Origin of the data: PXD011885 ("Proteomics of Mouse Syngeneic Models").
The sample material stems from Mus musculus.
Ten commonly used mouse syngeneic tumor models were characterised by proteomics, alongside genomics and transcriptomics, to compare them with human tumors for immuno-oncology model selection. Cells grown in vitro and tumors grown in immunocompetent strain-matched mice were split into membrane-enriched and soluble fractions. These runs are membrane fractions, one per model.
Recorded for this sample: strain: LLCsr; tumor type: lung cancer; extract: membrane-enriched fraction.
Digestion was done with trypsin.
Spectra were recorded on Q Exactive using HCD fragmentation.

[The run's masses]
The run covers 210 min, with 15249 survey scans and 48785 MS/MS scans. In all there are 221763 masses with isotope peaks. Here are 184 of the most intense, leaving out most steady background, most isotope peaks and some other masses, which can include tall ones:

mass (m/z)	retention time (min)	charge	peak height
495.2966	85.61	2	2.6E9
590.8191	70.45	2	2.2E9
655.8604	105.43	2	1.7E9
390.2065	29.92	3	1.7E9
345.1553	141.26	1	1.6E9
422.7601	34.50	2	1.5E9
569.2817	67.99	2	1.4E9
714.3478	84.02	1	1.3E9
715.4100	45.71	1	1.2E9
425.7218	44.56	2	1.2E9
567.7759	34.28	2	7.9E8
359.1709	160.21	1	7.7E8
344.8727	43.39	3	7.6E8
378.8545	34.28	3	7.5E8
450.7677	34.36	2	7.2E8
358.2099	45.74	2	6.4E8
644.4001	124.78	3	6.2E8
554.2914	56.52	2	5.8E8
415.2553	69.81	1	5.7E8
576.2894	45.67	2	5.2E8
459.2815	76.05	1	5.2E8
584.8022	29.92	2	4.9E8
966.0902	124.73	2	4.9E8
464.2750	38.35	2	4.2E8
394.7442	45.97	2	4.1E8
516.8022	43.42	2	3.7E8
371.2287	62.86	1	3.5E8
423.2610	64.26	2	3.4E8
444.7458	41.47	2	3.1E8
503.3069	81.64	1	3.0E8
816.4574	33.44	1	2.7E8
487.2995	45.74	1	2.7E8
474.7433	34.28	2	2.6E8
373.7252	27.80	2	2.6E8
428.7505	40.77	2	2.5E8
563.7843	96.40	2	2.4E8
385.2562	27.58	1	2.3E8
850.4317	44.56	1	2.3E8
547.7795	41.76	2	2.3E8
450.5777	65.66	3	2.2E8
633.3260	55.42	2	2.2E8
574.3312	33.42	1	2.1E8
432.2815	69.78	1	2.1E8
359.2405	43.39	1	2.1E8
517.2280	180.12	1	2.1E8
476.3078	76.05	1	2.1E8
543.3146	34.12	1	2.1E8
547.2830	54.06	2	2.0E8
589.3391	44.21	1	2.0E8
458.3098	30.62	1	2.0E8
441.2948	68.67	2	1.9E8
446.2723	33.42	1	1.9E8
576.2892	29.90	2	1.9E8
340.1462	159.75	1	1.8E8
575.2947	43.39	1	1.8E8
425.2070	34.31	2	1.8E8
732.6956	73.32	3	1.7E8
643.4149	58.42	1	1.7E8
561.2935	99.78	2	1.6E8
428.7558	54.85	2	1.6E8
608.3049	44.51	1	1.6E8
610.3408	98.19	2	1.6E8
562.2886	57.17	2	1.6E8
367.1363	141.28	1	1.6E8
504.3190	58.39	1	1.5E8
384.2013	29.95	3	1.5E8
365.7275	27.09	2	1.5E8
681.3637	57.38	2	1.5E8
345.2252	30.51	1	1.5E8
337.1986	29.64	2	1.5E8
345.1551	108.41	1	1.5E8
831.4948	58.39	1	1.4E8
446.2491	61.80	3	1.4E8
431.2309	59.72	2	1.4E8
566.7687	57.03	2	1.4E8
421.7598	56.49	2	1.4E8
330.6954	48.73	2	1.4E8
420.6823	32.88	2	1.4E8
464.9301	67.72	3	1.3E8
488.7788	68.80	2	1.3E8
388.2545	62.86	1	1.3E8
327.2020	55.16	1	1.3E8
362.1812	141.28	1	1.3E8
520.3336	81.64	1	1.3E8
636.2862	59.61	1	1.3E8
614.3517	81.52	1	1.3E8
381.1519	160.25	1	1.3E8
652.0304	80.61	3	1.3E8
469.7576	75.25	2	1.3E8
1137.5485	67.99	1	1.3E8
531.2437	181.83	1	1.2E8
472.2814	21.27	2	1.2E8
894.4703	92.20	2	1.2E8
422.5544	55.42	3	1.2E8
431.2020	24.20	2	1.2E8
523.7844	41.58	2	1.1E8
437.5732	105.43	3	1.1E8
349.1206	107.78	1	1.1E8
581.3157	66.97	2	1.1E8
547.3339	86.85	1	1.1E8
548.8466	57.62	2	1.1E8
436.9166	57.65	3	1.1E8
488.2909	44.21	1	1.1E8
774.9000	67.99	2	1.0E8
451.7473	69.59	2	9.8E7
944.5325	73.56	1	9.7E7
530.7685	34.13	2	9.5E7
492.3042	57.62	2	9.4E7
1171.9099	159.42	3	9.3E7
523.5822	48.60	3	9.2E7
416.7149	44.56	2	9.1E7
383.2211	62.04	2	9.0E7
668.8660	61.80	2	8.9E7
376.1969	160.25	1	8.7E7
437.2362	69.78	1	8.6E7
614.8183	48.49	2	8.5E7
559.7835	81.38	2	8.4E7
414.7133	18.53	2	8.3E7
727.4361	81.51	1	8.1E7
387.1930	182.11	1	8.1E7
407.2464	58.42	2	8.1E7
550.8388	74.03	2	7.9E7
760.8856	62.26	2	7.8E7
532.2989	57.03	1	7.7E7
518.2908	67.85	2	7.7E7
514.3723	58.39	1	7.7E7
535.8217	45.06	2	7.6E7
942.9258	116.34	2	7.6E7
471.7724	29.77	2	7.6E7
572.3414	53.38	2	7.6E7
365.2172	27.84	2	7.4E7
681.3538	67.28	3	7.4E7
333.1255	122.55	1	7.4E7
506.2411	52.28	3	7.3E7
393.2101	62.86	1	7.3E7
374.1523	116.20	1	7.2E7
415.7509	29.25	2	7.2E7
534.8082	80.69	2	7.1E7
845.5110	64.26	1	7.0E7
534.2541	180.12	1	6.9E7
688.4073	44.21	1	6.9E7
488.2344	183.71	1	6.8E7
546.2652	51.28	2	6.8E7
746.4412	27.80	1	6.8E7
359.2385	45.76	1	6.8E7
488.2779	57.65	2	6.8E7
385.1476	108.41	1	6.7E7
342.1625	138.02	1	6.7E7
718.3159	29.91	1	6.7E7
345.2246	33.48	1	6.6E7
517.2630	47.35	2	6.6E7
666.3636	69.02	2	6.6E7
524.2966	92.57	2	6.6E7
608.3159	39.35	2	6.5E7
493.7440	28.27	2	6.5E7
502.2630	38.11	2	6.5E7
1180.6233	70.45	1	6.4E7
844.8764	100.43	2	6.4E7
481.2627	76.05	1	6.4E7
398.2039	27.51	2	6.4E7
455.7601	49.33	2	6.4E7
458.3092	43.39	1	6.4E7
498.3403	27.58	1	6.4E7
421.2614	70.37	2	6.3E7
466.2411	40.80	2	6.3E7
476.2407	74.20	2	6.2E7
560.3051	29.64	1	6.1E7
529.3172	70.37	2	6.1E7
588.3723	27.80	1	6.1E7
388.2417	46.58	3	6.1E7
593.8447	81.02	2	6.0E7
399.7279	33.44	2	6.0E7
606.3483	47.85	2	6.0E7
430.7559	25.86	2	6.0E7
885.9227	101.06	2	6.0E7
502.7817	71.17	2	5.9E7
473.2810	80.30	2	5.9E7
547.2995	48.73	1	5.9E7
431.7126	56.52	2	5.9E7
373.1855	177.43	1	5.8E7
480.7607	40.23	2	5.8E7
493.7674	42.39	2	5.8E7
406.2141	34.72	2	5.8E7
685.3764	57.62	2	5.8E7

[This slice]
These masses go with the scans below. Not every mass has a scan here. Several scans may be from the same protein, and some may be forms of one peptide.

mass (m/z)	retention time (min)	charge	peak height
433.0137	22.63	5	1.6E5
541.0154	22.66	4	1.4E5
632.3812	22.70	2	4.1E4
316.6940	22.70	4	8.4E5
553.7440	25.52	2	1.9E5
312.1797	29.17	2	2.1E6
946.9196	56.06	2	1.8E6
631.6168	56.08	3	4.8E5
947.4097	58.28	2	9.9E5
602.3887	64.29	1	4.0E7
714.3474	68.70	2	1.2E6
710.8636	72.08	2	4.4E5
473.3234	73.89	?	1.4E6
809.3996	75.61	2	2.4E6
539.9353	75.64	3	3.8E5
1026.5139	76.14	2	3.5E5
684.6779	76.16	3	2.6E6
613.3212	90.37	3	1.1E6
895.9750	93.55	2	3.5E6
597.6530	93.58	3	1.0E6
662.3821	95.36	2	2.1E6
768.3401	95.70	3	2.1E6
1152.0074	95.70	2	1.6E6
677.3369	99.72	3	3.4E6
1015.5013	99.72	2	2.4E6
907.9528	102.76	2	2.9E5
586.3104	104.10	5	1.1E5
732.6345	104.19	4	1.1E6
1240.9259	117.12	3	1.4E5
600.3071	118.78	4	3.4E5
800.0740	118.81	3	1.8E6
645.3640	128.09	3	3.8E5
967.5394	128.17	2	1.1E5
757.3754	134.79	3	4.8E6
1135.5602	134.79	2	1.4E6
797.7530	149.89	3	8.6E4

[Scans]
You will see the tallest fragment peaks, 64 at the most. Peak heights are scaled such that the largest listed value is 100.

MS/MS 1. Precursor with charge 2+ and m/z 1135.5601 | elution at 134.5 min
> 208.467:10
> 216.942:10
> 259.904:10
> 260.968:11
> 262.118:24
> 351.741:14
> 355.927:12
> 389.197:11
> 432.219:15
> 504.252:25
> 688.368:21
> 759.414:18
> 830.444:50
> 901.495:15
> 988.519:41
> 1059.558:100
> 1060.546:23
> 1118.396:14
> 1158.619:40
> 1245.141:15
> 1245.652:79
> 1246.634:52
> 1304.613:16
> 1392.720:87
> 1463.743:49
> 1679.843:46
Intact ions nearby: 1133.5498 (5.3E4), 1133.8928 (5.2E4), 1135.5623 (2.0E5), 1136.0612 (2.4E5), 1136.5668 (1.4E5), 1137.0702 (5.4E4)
Fragment annotation:
ion	m/z
y4	504.252
y6	688.368
y7	759.414
y8	830.444
y9	901.495
y10	988.519
y11	1059.558
y12	1158.619
y13	1245.652
y14	1392.720
y15	1463.743
y17	1679.843
b2	262.118
Match: NFESLSEAFSVASAAAALSQNR [0.99]

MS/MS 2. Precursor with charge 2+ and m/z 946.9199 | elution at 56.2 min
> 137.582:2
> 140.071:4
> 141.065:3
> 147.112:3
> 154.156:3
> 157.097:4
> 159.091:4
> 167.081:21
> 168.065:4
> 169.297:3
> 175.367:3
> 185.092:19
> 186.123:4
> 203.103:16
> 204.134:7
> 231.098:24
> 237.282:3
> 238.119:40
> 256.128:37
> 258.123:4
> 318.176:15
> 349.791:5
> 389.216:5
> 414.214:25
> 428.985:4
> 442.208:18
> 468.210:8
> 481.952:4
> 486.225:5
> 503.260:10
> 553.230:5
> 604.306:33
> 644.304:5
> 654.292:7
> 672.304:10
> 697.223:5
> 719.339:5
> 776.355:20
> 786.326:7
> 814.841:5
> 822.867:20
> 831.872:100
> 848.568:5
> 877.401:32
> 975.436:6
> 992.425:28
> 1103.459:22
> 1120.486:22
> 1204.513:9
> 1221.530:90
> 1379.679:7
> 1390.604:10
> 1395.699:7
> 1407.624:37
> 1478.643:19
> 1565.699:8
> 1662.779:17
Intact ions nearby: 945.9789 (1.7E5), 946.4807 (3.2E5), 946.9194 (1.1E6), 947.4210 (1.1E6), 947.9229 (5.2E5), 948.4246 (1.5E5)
Fragment annotation:
ion	m/z
y1	147.112
y2	204.134
y3	318.176
y4	389.216
y5	503.260
y6	604.306
y7	719.339
y8	776.355
y9	877.401
y10	992.425
y11	1120.486
y12	1221.530
y13	1407.624
y14	1478.643
y15	1565.699
y16^2+	831.872
b2	231.098
b5	486.225
b6	672.304
b13	1390.604
y2-H2O	186.123
y11-NH3	1103.459
y12-NH3	1204.513
y16-H2O^2+	822.867
b5-H2O	468.210
b6-H2O	654.292
a2	203.103
a6	644.304
internal PS-CO	157.097
internal PS-H2O	167.081
internal PS	185.092
internal PSA-H2O	238.119
internal PSA	256.128
internal AW	258.123
internal PSAW	442.208
imm. W	159.091
Match: TEPSAWTQDTGDTNANGK [0.99]

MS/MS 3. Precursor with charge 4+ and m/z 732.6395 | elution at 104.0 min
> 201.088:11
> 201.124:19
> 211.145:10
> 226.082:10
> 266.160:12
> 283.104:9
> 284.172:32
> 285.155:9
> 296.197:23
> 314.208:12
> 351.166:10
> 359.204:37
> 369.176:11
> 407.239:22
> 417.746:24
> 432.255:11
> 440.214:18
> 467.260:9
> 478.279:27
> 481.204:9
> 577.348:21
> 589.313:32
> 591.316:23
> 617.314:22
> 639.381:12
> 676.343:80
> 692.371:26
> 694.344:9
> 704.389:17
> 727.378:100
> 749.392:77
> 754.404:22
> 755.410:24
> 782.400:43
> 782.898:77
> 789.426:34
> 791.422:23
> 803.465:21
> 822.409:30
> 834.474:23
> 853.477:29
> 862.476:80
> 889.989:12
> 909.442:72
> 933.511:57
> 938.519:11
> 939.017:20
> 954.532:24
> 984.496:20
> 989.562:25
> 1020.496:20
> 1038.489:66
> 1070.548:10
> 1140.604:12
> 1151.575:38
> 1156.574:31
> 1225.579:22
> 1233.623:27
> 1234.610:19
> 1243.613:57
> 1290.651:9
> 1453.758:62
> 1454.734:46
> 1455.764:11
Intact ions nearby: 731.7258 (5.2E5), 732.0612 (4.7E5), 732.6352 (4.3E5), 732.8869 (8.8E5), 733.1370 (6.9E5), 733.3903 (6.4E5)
Fragment annotation:
ion	m/z
y2	284.172
y5	639.381
y6	754.404
y7	853.477
y10	1156.574
y11	1243.613
y13	1453.758
y13^2+	727.378
b4	407.239
b5	478.279
b6	577.348
b7	692.371
b8	749.392
b9	862.476
b10	933.511
b10^2+	467.260
b13	1233.623
b13^2+	617.314
y2-H2O	266.160
y14-H2O^2+	782.400
y14-NH3^2+	782.898
internal AE	201.088
internal LS	201.124
internal PL	211.145
internal NGI	285.155
Match: AVVHAVDGIAENGIQPLSSSEVDELIHK [0.90]
Further peaks fit a co-eluting peptide: EPGSQPGTTTVTSYLSMVPSR [z=3] - y3 359.204, y5 589.313, y6 676.343, y7 789.426

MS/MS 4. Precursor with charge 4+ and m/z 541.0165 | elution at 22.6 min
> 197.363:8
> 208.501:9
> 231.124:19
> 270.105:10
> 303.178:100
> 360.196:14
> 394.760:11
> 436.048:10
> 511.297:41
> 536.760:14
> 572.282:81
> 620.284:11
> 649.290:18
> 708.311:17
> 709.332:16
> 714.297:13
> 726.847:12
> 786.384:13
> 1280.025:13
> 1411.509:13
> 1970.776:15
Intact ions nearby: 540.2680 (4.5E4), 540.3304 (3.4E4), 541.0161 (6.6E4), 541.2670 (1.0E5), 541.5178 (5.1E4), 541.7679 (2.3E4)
Fragment annotation:
ion	m/z
y2	303.178
y5	572.282
y6	709.332
y11^2+	649.290
b4	511.297
b12^2+	726.847
b16^3+	620.284
b6-NH3^2+	360.196
b13-H2O^2+	786.384
parent-NH3^4+	536.760
internal PGD	270.105
Match: RKPEPQQDEESKHPGDQR [0.90]

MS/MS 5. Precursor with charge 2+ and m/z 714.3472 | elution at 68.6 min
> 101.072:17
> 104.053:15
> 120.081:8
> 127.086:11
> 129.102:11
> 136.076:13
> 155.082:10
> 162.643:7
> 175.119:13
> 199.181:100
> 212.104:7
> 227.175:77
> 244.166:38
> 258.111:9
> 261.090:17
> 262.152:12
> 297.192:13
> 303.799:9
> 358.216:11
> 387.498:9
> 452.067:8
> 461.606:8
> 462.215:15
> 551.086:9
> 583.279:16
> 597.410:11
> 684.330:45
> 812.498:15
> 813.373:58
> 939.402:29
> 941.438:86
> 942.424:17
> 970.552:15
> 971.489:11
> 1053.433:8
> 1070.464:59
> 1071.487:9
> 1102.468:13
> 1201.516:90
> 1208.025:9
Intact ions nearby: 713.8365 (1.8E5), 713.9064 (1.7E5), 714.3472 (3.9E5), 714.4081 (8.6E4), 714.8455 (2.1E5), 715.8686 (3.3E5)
Fragment annotation:
ion	m/z
y1	175.119
y2	262.152
y5	583.279
y6	684.330
y7	813.373
y8	941.438
y10	1201.516
b2	227.175
b3	358.216
y8-H2O^2+	462.215
a2	199.181
internal EQ	258.111
internal ME	261.090
imm. Q	101.072
imm. M	104.053
imm. Y	136.076
Match: LLMEQETSAYSR [0.99]

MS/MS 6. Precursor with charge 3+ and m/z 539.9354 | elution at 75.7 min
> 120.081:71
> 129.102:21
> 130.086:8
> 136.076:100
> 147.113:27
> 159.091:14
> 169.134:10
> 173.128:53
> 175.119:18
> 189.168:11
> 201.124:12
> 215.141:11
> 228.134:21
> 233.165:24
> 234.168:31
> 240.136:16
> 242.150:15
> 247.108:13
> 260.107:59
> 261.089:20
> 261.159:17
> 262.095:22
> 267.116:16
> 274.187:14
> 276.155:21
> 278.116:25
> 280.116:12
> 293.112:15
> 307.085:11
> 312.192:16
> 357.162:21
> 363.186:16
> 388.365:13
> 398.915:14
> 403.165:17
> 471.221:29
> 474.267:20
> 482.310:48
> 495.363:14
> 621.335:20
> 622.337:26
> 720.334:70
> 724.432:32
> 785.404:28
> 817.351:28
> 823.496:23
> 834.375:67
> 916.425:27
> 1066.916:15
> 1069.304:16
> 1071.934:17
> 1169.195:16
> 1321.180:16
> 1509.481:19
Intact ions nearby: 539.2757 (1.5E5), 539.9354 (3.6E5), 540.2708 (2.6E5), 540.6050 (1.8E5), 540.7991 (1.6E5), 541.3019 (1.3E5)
Fragment annotation:
ion	m/z
y1	147.113
y2	276.155
y3	363.186
y7	720.334
y8	834.375
b2	228.134
b4	471.221
y1-H2O	129.102
y1-NH3	130.086
y8-NH3	817.351
y9-NH3	916.425
internal WSE	403.165
imm. W	159.091
Match: LNENLTVNGGGWSEK [0.99]

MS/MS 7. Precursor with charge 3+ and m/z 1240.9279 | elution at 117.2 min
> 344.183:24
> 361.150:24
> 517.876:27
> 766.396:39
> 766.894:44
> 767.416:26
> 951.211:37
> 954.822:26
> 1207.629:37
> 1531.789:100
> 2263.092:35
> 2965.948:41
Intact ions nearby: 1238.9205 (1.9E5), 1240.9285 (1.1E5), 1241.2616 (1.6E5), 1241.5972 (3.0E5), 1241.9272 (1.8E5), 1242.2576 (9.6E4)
Fragment annotation:
ion	m/z
y11	1207.629
y14	1531.789
y14^2+	766.396
b3	344.183
y14^2+ 13C	766.894
Match: LETMQTAESESAMESHSLLNPNLQQGEGVLSSFR [0.60]; or none of these [0.40]

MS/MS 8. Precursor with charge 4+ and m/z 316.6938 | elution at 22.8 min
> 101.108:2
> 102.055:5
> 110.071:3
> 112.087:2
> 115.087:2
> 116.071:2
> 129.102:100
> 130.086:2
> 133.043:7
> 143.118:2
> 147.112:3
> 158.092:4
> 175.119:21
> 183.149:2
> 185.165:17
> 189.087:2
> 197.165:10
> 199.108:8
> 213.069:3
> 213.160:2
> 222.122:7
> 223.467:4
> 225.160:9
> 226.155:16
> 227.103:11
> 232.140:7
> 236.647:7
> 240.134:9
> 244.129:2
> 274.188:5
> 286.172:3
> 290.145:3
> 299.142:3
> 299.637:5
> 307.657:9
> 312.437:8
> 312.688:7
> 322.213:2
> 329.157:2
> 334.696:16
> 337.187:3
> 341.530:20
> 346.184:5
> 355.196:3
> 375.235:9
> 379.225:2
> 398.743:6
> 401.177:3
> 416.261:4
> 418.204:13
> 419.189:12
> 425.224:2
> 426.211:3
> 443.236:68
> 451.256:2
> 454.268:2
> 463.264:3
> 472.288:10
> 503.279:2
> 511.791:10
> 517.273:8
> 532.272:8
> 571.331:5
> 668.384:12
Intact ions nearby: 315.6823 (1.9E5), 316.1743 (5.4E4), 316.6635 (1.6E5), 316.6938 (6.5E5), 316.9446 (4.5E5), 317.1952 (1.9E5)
Fragment annotation:
ion	m/z
y1	175.119
y2	232.140
y3	346.184
y4	443.236
y4^2+	222.122
y5	571.331
y5^2+	286.172
y6	668.384
y6^2+	334.696
y6^3+	223.467
y7^2+	398.743
y8^2+	463.264
y9^2+	511.791
y9^3+	341.530
y10^3+	379.225
y1-NH3	158.092
y3-NH3	329.157
y4-H2O	425.224
y4-NH3	426.211
y9-NH3^2+	503.279
b2-NH3	225.160
b3-NH3	322.213
b4-NH3	451.256
a1	101.108
parent-NH3^4+	312.437
internal PE-CO	199.108
internal KP	226.155
internal PE	227.103
internal PEK-H2O	337.187
internal PEK	355.196
imm. E	102.055
imm. R-NH3	112.087
parent-NH3^4+ 13C	312.688
Match: KLPEKPKPNGR [0.99]

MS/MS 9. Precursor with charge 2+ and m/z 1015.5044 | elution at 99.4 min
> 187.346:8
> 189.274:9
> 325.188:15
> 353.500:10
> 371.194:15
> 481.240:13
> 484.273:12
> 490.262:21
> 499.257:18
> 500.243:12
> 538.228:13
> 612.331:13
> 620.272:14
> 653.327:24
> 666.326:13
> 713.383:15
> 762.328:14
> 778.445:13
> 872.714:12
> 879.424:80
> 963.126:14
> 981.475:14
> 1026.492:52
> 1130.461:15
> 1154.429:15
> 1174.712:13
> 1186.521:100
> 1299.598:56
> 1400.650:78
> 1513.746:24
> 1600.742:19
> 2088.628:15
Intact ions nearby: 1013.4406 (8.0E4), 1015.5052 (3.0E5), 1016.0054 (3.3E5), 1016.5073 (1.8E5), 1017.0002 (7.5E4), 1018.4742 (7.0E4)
Fragment annotation:
ion	m/z
y5	490.262
y6	653.327
y8	879.424
y9	1026.492
y10	1186.521
y11	1299.598
y12	1400.650
y13	1513.746
b3-H2O	325.188
b5-H2O	499.257
b6-H2O	612.331
b7-H2O	713.383
Match: ITQSSLTIC[+57.0215]FPEYTGANK [0.99]

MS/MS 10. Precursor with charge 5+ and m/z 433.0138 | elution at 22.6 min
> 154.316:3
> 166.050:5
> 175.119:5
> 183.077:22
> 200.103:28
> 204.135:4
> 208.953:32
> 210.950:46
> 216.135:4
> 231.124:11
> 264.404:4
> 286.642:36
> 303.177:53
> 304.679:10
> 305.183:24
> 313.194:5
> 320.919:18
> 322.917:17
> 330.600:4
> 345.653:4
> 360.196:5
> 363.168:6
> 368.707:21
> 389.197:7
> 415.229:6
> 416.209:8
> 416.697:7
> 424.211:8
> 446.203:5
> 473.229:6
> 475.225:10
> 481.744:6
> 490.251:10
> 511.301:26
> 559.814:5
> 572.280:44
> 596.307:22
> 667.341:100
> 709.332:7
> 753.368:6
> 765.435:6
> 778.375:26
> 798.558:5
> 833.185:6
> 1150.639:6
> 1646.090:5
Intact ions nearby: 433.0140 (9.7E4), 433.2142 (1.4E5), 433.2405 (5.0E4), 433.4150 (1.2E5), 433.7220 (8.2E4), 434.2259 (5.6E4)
Same neutral mass as scan 4, at another charge and at about the same time. Shared peaks include scan 4's b4, y2, y5 and y6.
Fragment annotation:
ion	m/z
y1	175.119
y2	303.177
y4	475.225
y5	572.280
y5^2+	286.642
y6	709.332
b4	511.301
b5^2+	304.679
b6^2+	368.707
b8^2+	490.251
b6-NH3^2+	360.196
b8-NH3^2+	481.744
Match: RKPEPQQDEESKHPGDQR [0.99]

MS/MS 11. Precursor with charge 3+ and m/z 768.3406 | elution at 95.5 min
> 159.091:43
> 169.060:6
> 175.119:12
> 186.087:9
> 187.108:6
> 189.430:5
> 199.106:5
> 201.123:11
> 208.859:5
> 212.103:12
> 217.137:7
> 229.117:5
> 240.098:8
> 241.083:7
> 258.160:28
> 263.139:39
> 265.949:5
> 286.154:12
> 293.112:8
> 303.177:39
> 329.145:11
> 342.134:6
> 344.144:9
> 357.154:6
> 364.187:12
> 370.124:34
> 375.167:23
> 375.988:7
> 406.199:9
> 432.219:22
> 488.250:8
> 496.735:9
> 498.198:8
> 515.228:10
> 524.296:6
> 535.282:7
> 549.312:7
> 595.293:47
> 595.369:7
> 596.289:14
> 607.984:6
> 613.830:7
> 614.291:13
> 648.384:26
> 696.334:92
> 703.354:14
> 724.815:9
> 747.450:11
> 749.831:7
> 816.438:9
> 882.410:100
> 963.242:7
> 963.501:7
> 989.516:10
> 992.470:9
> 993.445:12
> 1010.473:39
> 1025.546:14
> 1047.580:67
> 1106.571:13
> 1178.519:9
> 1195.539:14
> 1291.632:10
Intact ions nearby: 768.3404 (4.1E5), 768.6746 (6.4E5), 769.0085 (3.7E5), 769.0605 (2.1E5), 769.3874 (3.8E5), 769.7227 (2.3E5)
Fragment annotation:
ion	m/z
y1	175.119
y2	303.177
y3	432.219
y4	595.293
y5	696.334
y6	882.410
y7	1010.473
y9	1195.539
b2	286.154
b4	515.228
b5	614.291
y7-H2O	992.470
y7-NH3	993.445
y7-H2O^2+	496.735
y9-NH3	1178.519
b4-NH3	498.198
b5-H2O	596.289
a2	258.160
internal GQ	186.087
internal VE-CO	201.123
internal VE	229.117
internal YE	293.112
internal VND	329.145
internal DVE	344.144
imm. W	159.091
Match: WVNDVEDSYGQQWTYEQR [0.99]
Further peaks fit a co-eluting peptide: GAHGIIVVYDVTDQESFNNVK [z=3] - b6 549.312, b7 648.384, b8 747.450, b10 1025.546

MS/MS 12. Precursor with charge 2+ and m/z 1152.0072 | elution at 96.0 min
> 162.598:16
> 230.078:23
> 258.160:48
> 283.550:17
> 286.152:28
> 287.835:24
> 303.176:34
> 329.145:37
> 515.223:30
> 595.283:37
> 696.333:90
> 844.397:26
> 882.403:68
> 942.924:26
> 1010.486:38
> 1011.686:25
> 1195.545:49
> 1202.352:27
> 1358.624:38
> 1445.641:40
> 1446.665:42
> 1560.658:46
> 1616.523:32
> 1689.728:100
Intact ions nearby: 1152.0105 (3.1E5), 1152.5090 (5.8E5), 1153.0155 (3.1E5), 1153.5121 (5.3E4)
Same neutral mass as scan 11, in a different charge state and at about the same time. Recurring here: scan 11's b2, b4, y2, y4, y5, y6, y7 and y9.
Fragment annotation:
ion	m/z
y2	303.176
y4	595.283
y5	696.333
y6	882.403
y7	1010.486
y9	1195.545
y10	1358.624
y11	1445.641
y12	1560.658
y13	1689.728
b2	286.152
b4	515.223
a2	258.160
internal ND	230.078
internal VND	329.145
Match: WVNDVEDSYGQQWTYEQR [0.99]

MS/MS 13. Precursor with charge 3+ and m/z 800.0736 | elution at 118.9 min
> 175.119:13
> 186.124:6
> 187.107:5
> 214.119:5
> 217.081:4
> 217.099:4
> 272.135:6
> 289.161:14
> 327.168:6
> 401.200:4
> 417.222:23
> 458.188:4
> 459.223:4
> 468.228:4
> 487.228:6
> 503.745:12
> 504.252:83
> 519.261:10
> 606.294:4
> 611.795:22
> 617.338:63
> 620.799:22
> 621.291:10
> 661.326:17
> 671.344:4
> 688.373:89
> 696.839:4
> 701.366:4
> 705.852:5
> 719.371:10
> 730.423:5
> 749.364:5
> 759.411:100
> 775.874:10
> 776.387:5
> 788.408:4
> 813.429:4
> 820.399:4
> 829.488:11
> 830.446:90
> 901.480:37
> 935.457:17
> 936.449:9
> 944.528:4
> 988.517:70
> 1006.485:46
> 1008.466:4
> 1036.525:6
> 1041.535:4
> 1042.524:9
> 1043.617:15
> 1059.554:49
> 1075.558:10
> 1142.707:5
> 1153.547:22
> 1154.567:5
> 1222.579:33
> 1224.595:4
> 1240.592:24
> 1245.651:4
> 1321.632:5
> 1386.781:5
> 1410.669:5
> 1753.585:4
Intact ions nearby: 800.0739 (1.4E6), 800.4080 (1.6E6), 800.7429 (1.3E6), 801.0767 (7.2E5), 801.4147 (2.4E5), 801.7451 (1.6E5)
Compared with scan 1, this peptide measures about 128.09 Da heavier. Recurring here: that scan's y4, y6, y7, y8, y9, y10, y11 and y13.
Fragment annotation:
ion	m/z
y1	175.119
y2	289.161
y3	417.222
y4	504.252
y5	617.338
y6	688.373
y7	759.411
y8	830.446
y9	901.480
y10	988.517
y11	1059.554
y13	1245.651
b4	519.261
b5	606.294
b6	719.371
b8	935.457
b8^2+	468.228
b9	1006.485
b9^2+	503.745
b10	1153.547
b11	1240.592
b11^2+	620.799
b13	1410.669
b13^2+	705.852
b14^2+	749.364
b16^2+	820.399
y2-NH3	272.135
y4-NH3	487.228
y6-NH3	671.344
y8-NH3	813.429
y11-H2O	1041.535
y11-NH3	1042.524
b6-H2O	701.366
b8-H2O^2+	459.223
b11-H2O	1222.579
b11-H2O^2+	611.795
b12-H2O	1321.632
b12-H2O^2+	661.326
b13-H2O^2+	696.839
b15-H2O^2+	775.874
internal SV	187.107
internal AAA	214.119
internal ES	217.081
internal LSEA	401.200
Match: KNFESLSEAFSVASAAAALSQNR [0.99]

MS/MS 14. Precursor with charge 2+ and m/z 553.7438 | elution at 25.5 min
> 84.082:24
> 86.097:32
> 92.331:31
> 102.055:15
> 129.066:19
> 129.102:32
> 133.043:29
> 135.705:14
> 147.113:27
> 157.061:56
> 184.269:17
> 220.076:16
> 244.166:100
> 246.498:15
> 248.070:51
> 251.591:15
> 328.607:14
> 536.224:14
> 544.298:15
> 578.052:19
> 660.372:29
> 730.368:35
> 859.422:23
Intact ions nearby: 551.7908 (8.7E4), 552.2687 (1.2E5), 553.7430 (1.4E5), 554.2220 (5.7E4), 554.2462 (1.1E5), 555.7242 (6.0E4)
Fragment annotation:
ion	m/z
y1	147.113
y2	244.166
y6	544.298
y8	730.368
y9	859.422
b2	248.070
y1-H2O	129.102
a1	133.043
a2	220.076
internal GA	129.066
imm. K-NH3	84.082
imm. E	102.055
Match: C[+57.0215]SEGEGATAPK [0.99]

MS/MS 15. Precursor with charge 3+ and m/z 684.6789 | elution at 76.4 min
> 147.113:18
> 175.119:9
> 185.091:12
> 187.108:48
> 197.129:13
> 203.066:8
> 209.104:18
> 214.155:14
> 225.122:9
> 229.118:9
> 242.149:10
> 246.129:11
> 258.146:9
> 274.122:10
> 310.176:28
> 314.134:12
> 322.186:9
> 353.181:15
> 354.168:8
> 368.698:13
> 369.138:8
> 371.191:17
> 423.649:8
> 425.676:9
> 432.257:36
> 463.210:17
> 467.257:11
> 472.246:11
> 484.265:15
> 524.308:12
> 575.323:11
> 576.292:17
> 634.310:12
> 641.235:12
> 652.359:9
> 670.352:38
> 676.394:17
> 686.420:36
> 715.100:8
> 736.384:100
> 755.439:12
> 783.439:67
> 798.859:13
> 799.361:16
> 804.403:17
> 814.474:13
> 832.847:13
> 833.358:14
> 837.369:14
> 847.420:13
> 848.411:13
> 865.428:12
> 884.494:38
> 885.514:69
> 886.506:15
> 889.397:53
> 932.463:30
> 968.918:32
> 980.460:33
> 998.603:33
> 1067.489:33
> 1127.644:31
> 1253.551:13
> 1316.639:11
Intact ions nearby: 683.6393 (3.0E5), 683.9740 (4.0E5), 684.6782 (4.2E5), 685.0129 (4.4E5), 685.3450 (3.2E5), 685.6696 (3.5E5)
Fragment annotation:
ion	m/z
y1	147.113
y2	310.176
y4	524.308
y6	736.384
y6^2+	368.698
y7	865.428
y8	980.460
y9	1067.489
b4	472.246
b6	670.352
b7	783.439
b8	884.494
b12	1316.639
y7-H2O	847.420
y7-NH3	848.411
b9-H2O^2+	484.265
a2	187.108
a7	755.439
internal PDT	314.134
Match: DVTRPTITTSDEPDTLYK [0.99]

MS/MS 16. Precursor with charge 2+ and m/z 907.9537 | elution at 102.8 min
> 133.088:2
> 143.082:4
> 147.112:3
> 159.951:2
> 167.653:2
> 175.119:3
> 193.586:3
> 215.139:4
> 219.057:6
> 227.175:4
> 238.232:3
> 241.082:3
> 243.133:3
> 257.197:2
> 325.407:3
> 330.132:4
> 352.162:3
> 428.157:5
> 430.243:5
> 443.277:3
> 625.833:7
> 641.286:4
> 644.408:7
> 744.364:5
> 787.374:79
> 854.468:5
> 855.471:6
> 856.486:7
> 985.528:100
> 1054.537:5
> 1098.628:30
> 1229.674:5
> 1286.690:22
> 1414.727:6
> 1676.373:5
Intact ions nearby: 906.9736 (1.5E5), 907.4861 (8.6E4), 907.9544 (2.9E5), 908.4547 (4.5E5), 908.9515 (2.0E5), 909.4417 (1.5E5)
Fragment annotation:
ion	m/z
y1	175.119
y6	644.408
y9	985.528
y10	1098.628
y11	1229.674
y12	1286.690
y13	1414.727
b2	143.082
internal AEE	330.132
Match: AAEEQGMLPEDLSGVIR [0.99]

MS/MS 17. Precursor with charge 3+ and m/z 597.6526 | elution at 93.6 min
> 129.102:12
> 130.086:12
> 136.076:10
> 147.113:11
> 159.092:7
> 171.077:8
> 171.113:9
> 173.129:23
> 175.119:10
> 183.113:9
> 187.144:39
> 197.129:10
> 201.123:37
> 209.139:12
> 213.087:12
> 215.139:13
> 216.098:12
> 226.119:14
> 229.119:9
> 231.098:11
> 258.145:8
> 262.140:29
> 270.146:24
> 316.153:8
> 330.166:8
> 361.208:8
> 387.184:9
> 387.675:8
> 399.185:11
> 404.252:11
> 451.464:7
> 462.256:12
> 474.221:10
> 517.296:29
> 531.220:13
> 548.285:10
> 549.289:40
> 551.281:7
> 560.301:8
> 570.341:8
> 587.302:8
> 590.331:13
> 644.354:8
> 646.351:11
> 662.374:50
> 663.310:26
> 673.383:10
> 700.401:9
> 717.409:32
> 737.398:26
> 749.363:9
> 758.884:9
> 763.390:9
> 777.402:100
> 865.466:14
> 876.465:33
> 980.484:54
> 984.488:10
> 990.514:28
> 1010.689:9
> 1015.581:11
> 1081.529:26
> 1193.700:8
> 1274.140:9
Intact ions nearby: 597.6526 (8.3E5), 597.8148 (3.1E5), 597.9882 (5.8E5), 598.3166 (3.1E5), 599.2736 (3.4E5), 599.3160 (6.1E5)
Fragment annotation:
ion	m/z
y1	147.113
y2	262.140
y3	361.208
y4	462.256
y5	549.289
y6	662.374
y7	777.402
y8	876.465
y9	990.514
b2	201.123
b6	587.302
y1-H2O	129.102
y1-NH3	130.086
y6-H2O	644.354
b2-H2O	183.113
a2	173.129
internal DLS	316.153
internal TEV	330.166
Match: ISTEVGITNVDLSTVDK [0.99]

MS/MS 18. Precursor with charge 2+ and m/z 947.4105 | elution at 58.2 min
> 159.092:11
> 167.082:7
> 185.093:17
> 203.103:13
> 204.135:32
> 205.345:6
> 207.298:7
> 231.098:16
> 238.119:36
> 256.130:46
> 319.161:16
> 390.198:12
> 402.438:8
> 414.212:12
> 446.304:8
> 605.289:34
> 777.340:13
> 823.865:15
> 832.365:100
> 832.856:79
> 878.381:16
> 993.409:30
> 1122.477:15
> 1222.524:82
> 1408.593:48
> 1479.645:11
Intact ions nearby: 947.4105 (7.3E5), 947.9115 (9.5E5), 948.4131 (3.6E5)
Against scan 2, the neutral mass is about 0.98 Da heavier. Recurring here: scan 2's b2 and y2. Shifted by that mass: scan 2's y3 to 319.161, y4 to 390.198, y6 to 605.289, y8 to 777.340, y9 to 878.381.
Fragment annotation:
ion	m/z
y2	204.135
y3	319.161
y4	390.198
y6	605.289
y8	777.340
y9	878.381
y10	993.409
y12	1222.524
y13	1408.593
y14	1479.645
y16^2+	832.365
b2	231.098
a2	203.103
internal PS-H2O	167.082
internal PS	185.093
internal PSA-H2O	238.119
internal PSA	256.130
imm. W	159.092
Match: TEPSAWTQDTGDTNAN[+0.9840]GK [0.99]

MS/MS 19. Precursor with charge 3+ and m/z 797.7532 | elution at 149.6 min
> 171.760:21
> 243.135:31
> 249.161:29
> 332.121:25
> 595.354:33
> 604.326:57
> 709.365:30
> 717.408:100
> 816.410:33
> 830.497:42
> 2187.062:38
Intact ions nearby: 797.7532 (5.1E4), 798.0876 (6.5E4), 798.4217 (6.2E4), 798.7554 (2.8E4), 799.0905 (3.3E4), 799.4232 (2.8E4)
Fragment annotation:
ion	m/z
y6	604.326
y7	717.408
y8	830.497
b2	243.135
Match: IEFDSASGTYTLYLIIGDATLK [0.60]; or none of these [0.40]

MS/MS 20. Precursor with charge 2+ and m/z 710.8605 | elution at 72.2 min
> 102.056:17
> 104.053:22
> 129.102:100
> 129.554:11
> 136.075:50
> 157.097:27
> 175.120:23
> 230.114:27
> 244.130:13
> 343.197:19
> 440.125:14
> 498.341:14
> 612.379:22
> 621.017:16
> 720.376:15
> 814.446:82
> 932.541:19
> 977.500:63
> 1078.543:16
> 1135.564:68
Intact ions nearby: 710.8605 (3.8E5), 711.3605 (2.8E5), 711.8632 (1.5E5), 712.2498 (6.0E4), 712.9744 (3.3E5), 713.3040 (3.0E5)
Fragment annotation:
ion	m/z
y1	175.120
y4	498.341
y5	612.379
y7	814.446
y8	977.500
y9	1078.543
y10	1135.564
b2	157.097
a2	129.102
imm. E	102.056
imm. Y	136.075
Match: GVEGTYSDNPIIR [0.99]

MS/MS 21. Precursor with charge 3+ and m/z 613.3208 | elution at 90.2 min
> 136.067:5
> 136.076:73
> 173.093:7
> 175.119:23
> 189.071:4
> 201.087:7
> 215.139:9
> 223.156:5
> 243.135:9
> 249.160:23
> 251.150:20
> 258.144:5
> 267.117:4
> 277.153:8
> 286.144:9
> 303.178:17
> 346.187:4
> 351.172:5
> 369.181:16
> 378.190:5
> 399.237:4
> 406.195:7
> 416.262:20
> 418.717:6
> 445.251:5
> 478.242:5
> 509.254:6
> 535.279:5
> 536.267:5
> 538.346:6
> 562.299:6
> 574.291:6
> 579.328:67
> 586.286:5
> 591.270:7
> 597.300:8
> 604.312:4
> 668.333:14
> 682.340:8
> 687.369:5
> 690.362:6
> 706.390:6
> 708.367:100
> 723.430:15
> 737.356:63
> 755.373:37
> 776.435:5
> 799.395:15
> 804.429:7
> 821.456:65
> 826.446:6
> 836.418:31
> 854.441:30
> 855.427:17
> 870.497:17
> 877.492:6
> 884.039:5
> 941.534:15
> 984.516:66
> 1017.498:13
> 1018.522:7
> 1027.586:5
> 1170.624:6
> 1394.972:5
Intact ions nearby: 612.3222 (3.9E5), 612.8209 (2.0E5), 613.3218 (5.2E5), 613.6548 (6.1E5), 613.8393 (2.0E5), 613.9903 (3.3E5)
Fragment annotation:
ion	m/z
y1	175.119
y2	303.178
y3	416.262
y4	579.328
y5	708.367
y6	821.456
y7	984.516
y9	1170.624
b2	251.150
b6	597.300
b7	668.333
b8	755.373
b8^2+	378.190
b9	854.441
b10	1017.498
b10^2+	509.254
y3-NH3	399.237
y4-NH3	562.299
y5-H2O	690.362
y6-NH3	804.429
b5-H2O	478.242
b8-H2O	737.356
b8-H2O^2+	369.181
b9-H2O	836.418
b9-H2O^2+	418.717
a2	223.156
a9	826.446
internal TA	173.093
internal LT	215.139
internal LE	243.135
internal YL-CO	249.160
internal ASV	258.144
internal YL	277.153
internal YLE	406.195
imm. Y	136.076
Match: HLTGSTASVYLEYIQR [0.99]

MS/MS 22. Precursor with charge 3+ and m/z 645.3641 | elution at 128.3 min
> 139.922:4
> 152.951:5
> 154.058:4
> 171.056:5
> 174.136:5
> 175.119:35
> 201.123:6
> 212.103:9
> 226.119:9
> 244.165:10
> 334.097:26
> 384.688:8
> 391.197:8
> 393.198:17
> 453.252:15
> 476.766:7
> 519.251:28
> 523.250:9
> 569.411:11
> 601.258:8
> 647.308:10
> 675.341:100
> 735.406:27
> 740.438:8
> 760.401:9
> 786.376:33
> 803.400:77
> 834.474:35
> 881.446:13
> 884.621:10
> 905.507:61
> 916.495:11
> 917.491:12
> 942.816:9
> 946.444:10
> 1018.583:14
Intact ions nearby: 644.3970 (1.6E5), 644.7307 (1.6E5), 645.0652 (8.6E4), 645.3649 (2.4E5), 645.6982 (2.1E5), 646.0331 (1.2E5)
Fragment annotation:
ion	m/z
y1	175.119
y3	391.197
y4	519.251
y6	675.341
y7	803.400
y8	916.495
b7	735.406
b8	834.474
b9	905.507
b10	1018.583
y7-NH3	786.376
y7-H2O^2+	393.198
internal PQ	226.119
internal PQPEA	523.250
y8 13C	917.491
Match: LPQPEAVVALLQGVQTDR [0.99]

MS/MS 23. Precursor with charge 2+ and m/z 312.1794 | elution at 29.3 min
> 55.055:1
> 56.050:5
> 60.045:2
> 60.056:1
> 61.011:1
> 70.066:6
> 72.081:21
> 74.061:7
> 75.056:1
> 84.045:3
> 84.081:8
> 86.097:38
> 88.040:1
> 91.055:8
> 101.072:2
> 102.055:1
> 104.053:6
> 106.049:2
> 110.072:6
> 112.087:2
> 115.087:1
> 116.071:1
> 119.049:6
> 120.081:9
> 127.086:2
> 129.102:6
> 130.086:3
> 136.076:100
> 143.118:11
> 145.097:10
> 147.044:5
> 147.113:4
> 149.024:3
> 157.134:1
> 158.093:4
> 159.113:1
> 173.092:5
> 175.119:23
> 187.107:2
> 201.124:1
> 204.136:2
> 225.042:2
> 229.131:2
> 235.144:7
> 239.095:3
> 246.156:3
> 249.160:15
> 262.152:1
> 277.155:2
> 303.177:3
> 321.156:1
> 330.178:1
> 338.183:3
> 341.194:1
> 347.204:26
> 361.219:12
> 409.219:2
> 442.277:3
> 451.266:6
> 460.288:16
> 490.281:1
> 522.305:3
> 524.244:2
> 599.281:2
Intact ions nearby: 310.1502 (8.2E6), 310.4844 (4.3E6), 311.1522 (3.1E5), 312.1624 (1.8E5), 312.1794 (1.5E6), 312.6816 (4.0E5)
Fragment annotation: -
Match: not identified

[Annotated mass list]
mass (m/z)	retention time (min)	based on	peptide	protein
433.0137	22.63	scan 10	RKPEPQQDEESKHPGDQR	Usp36
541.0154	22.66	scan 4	RKPEPQQDEESKHPGDQR	Usp36
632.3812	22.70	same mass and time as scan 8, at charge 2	KLPEKPKPNGR	Mtdh
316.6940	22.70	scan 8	KLPEKPKPNGR	Mtdh
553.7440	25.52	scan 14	C[+57.0215]SEGEGATAPK	Usp36
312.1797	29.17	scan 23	unknown	-
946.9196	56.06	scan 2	TEPSAWTQDTGDTNANGK	Mtdh
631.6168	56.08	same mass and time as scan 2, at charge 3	TEPSAWTQDTGDTNANGK	Mtdh
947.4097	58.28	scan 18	TEPSAWTQDTGDTNAN[+0.9840]GK	Mtdh
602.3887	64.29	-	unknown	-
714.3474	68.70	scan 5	LLMEQETSAYSR	Pex11b
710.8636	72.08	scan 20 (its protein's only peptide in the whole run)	GVEGTYSDNPIIR	Gnptab (rests on one peptide)
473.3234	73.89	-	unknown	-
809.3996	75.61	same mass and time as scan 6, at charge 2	LNENLTVNGGGWSEK	Mtdh
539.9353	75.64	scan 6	LNENLTVNGGGWSEK	Mtdh
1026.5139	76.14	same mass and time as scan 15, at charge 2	DVTRPTITTSDEPDTLYK	Mrps10
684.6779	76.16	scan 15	DVTRPTITTSDEPDTLYK	Mrps10
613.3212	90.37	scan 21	HLTGSTASVYLEYIQR	Mrps10
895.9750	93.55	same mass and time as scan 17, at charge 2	ISTEVGITNVDLSTVDK	Rpn2
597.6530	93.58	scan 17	ISTEVGITNVDLSTVDK	Rpn2
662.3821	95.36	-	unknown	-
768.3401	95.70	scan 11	WVNDVEDSYGQQWTYEQR	Atp1a1
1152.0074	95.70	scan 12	WVNDVEDSYGQQWTYEQR	Atp1a1
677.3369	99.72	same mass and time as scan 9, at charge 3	ITQSSLTIC[+57.0215]FPEYTGANK	Gnai2
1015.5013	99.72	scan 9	ITQSSLTIC[+57.0215]FPEYTGANK	Gnai2
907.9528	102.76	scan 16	AAEEQGMLPEDLSGVIR	Gnai2
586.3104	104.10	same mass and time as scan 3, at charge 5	AVVHAVDGIAENGIQPLSSSEVDELIHK	a variant or close relative of Palm
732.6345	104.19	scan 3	AVVHAVDGIAENGIQPLSSSEVDELIHK	a variant or close relative of Palm
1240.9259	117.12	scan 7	LETMQTAESESAMESHSLLNPNLQQGEGVLSSFR (uncertain)	Ankrd46, if the peptide is right
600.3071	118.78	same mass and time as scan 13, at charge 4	KNFESLSEAFSVASAAAALSQNR	Rpn2
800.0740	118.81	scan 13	KNFESLSEAFSVASAAAALSQNR	Rpn2
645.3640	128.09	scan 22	LPQPEAVVALLQGVQTDR	Scrib
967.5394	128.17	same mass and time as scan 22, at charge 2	LPQPEAVVALLQGVQTDR	Scrib
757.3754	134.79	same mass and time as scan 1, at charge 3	NFESLSEAFSVASAAAALSQNR	Rpn2
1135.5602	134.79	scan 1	NFESLSEAFSVASAAAALSQNR	Rpn2
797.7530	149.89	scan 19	IEFDSASGTYTLYLIIGDATLK (uncertain)	Rpn2, if the peptide is right

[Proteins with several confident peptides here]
- Scans 1, 13 and 17: 3 peptides of Dolichyl-diphosphooligosaccharide--protein glycosyltransferase subunit 2 (Rpn2, Q9DBG6). These scans cover residues 244-266 and 369-385 of its 631 residues. Scan 19 may belong here too.
- Scans 2, 6, 8 and 18: 3 peptides of Protein LYRIC (Mtdh, Q80WJ7). These scans cover residues 120-130, 274-288 and 314-331 of its 579 residues.
- Scans 4, 10 and 14: 2 peptides of Ubiquitin carboxyl-terminal hydrolase 36 (Usp36, B1AQJ2). These scans cover residues 840-850 and 942-959 of its 1098 residues.
- Scans 9 and 16: 2 peptides of Guanine nucleotide-binding protein G(i) subunit alpha-2 (Gnai2, P08752). These scans cover residues 113-129 and 279-296 of its 355 residues.
- Scans 15 and 21: 2 peptides of Small ribosomal subunit protein uS10m (Mrps10, Q80ZK0). These scans cover residues 16-33 and 106-121 of its 160 residues.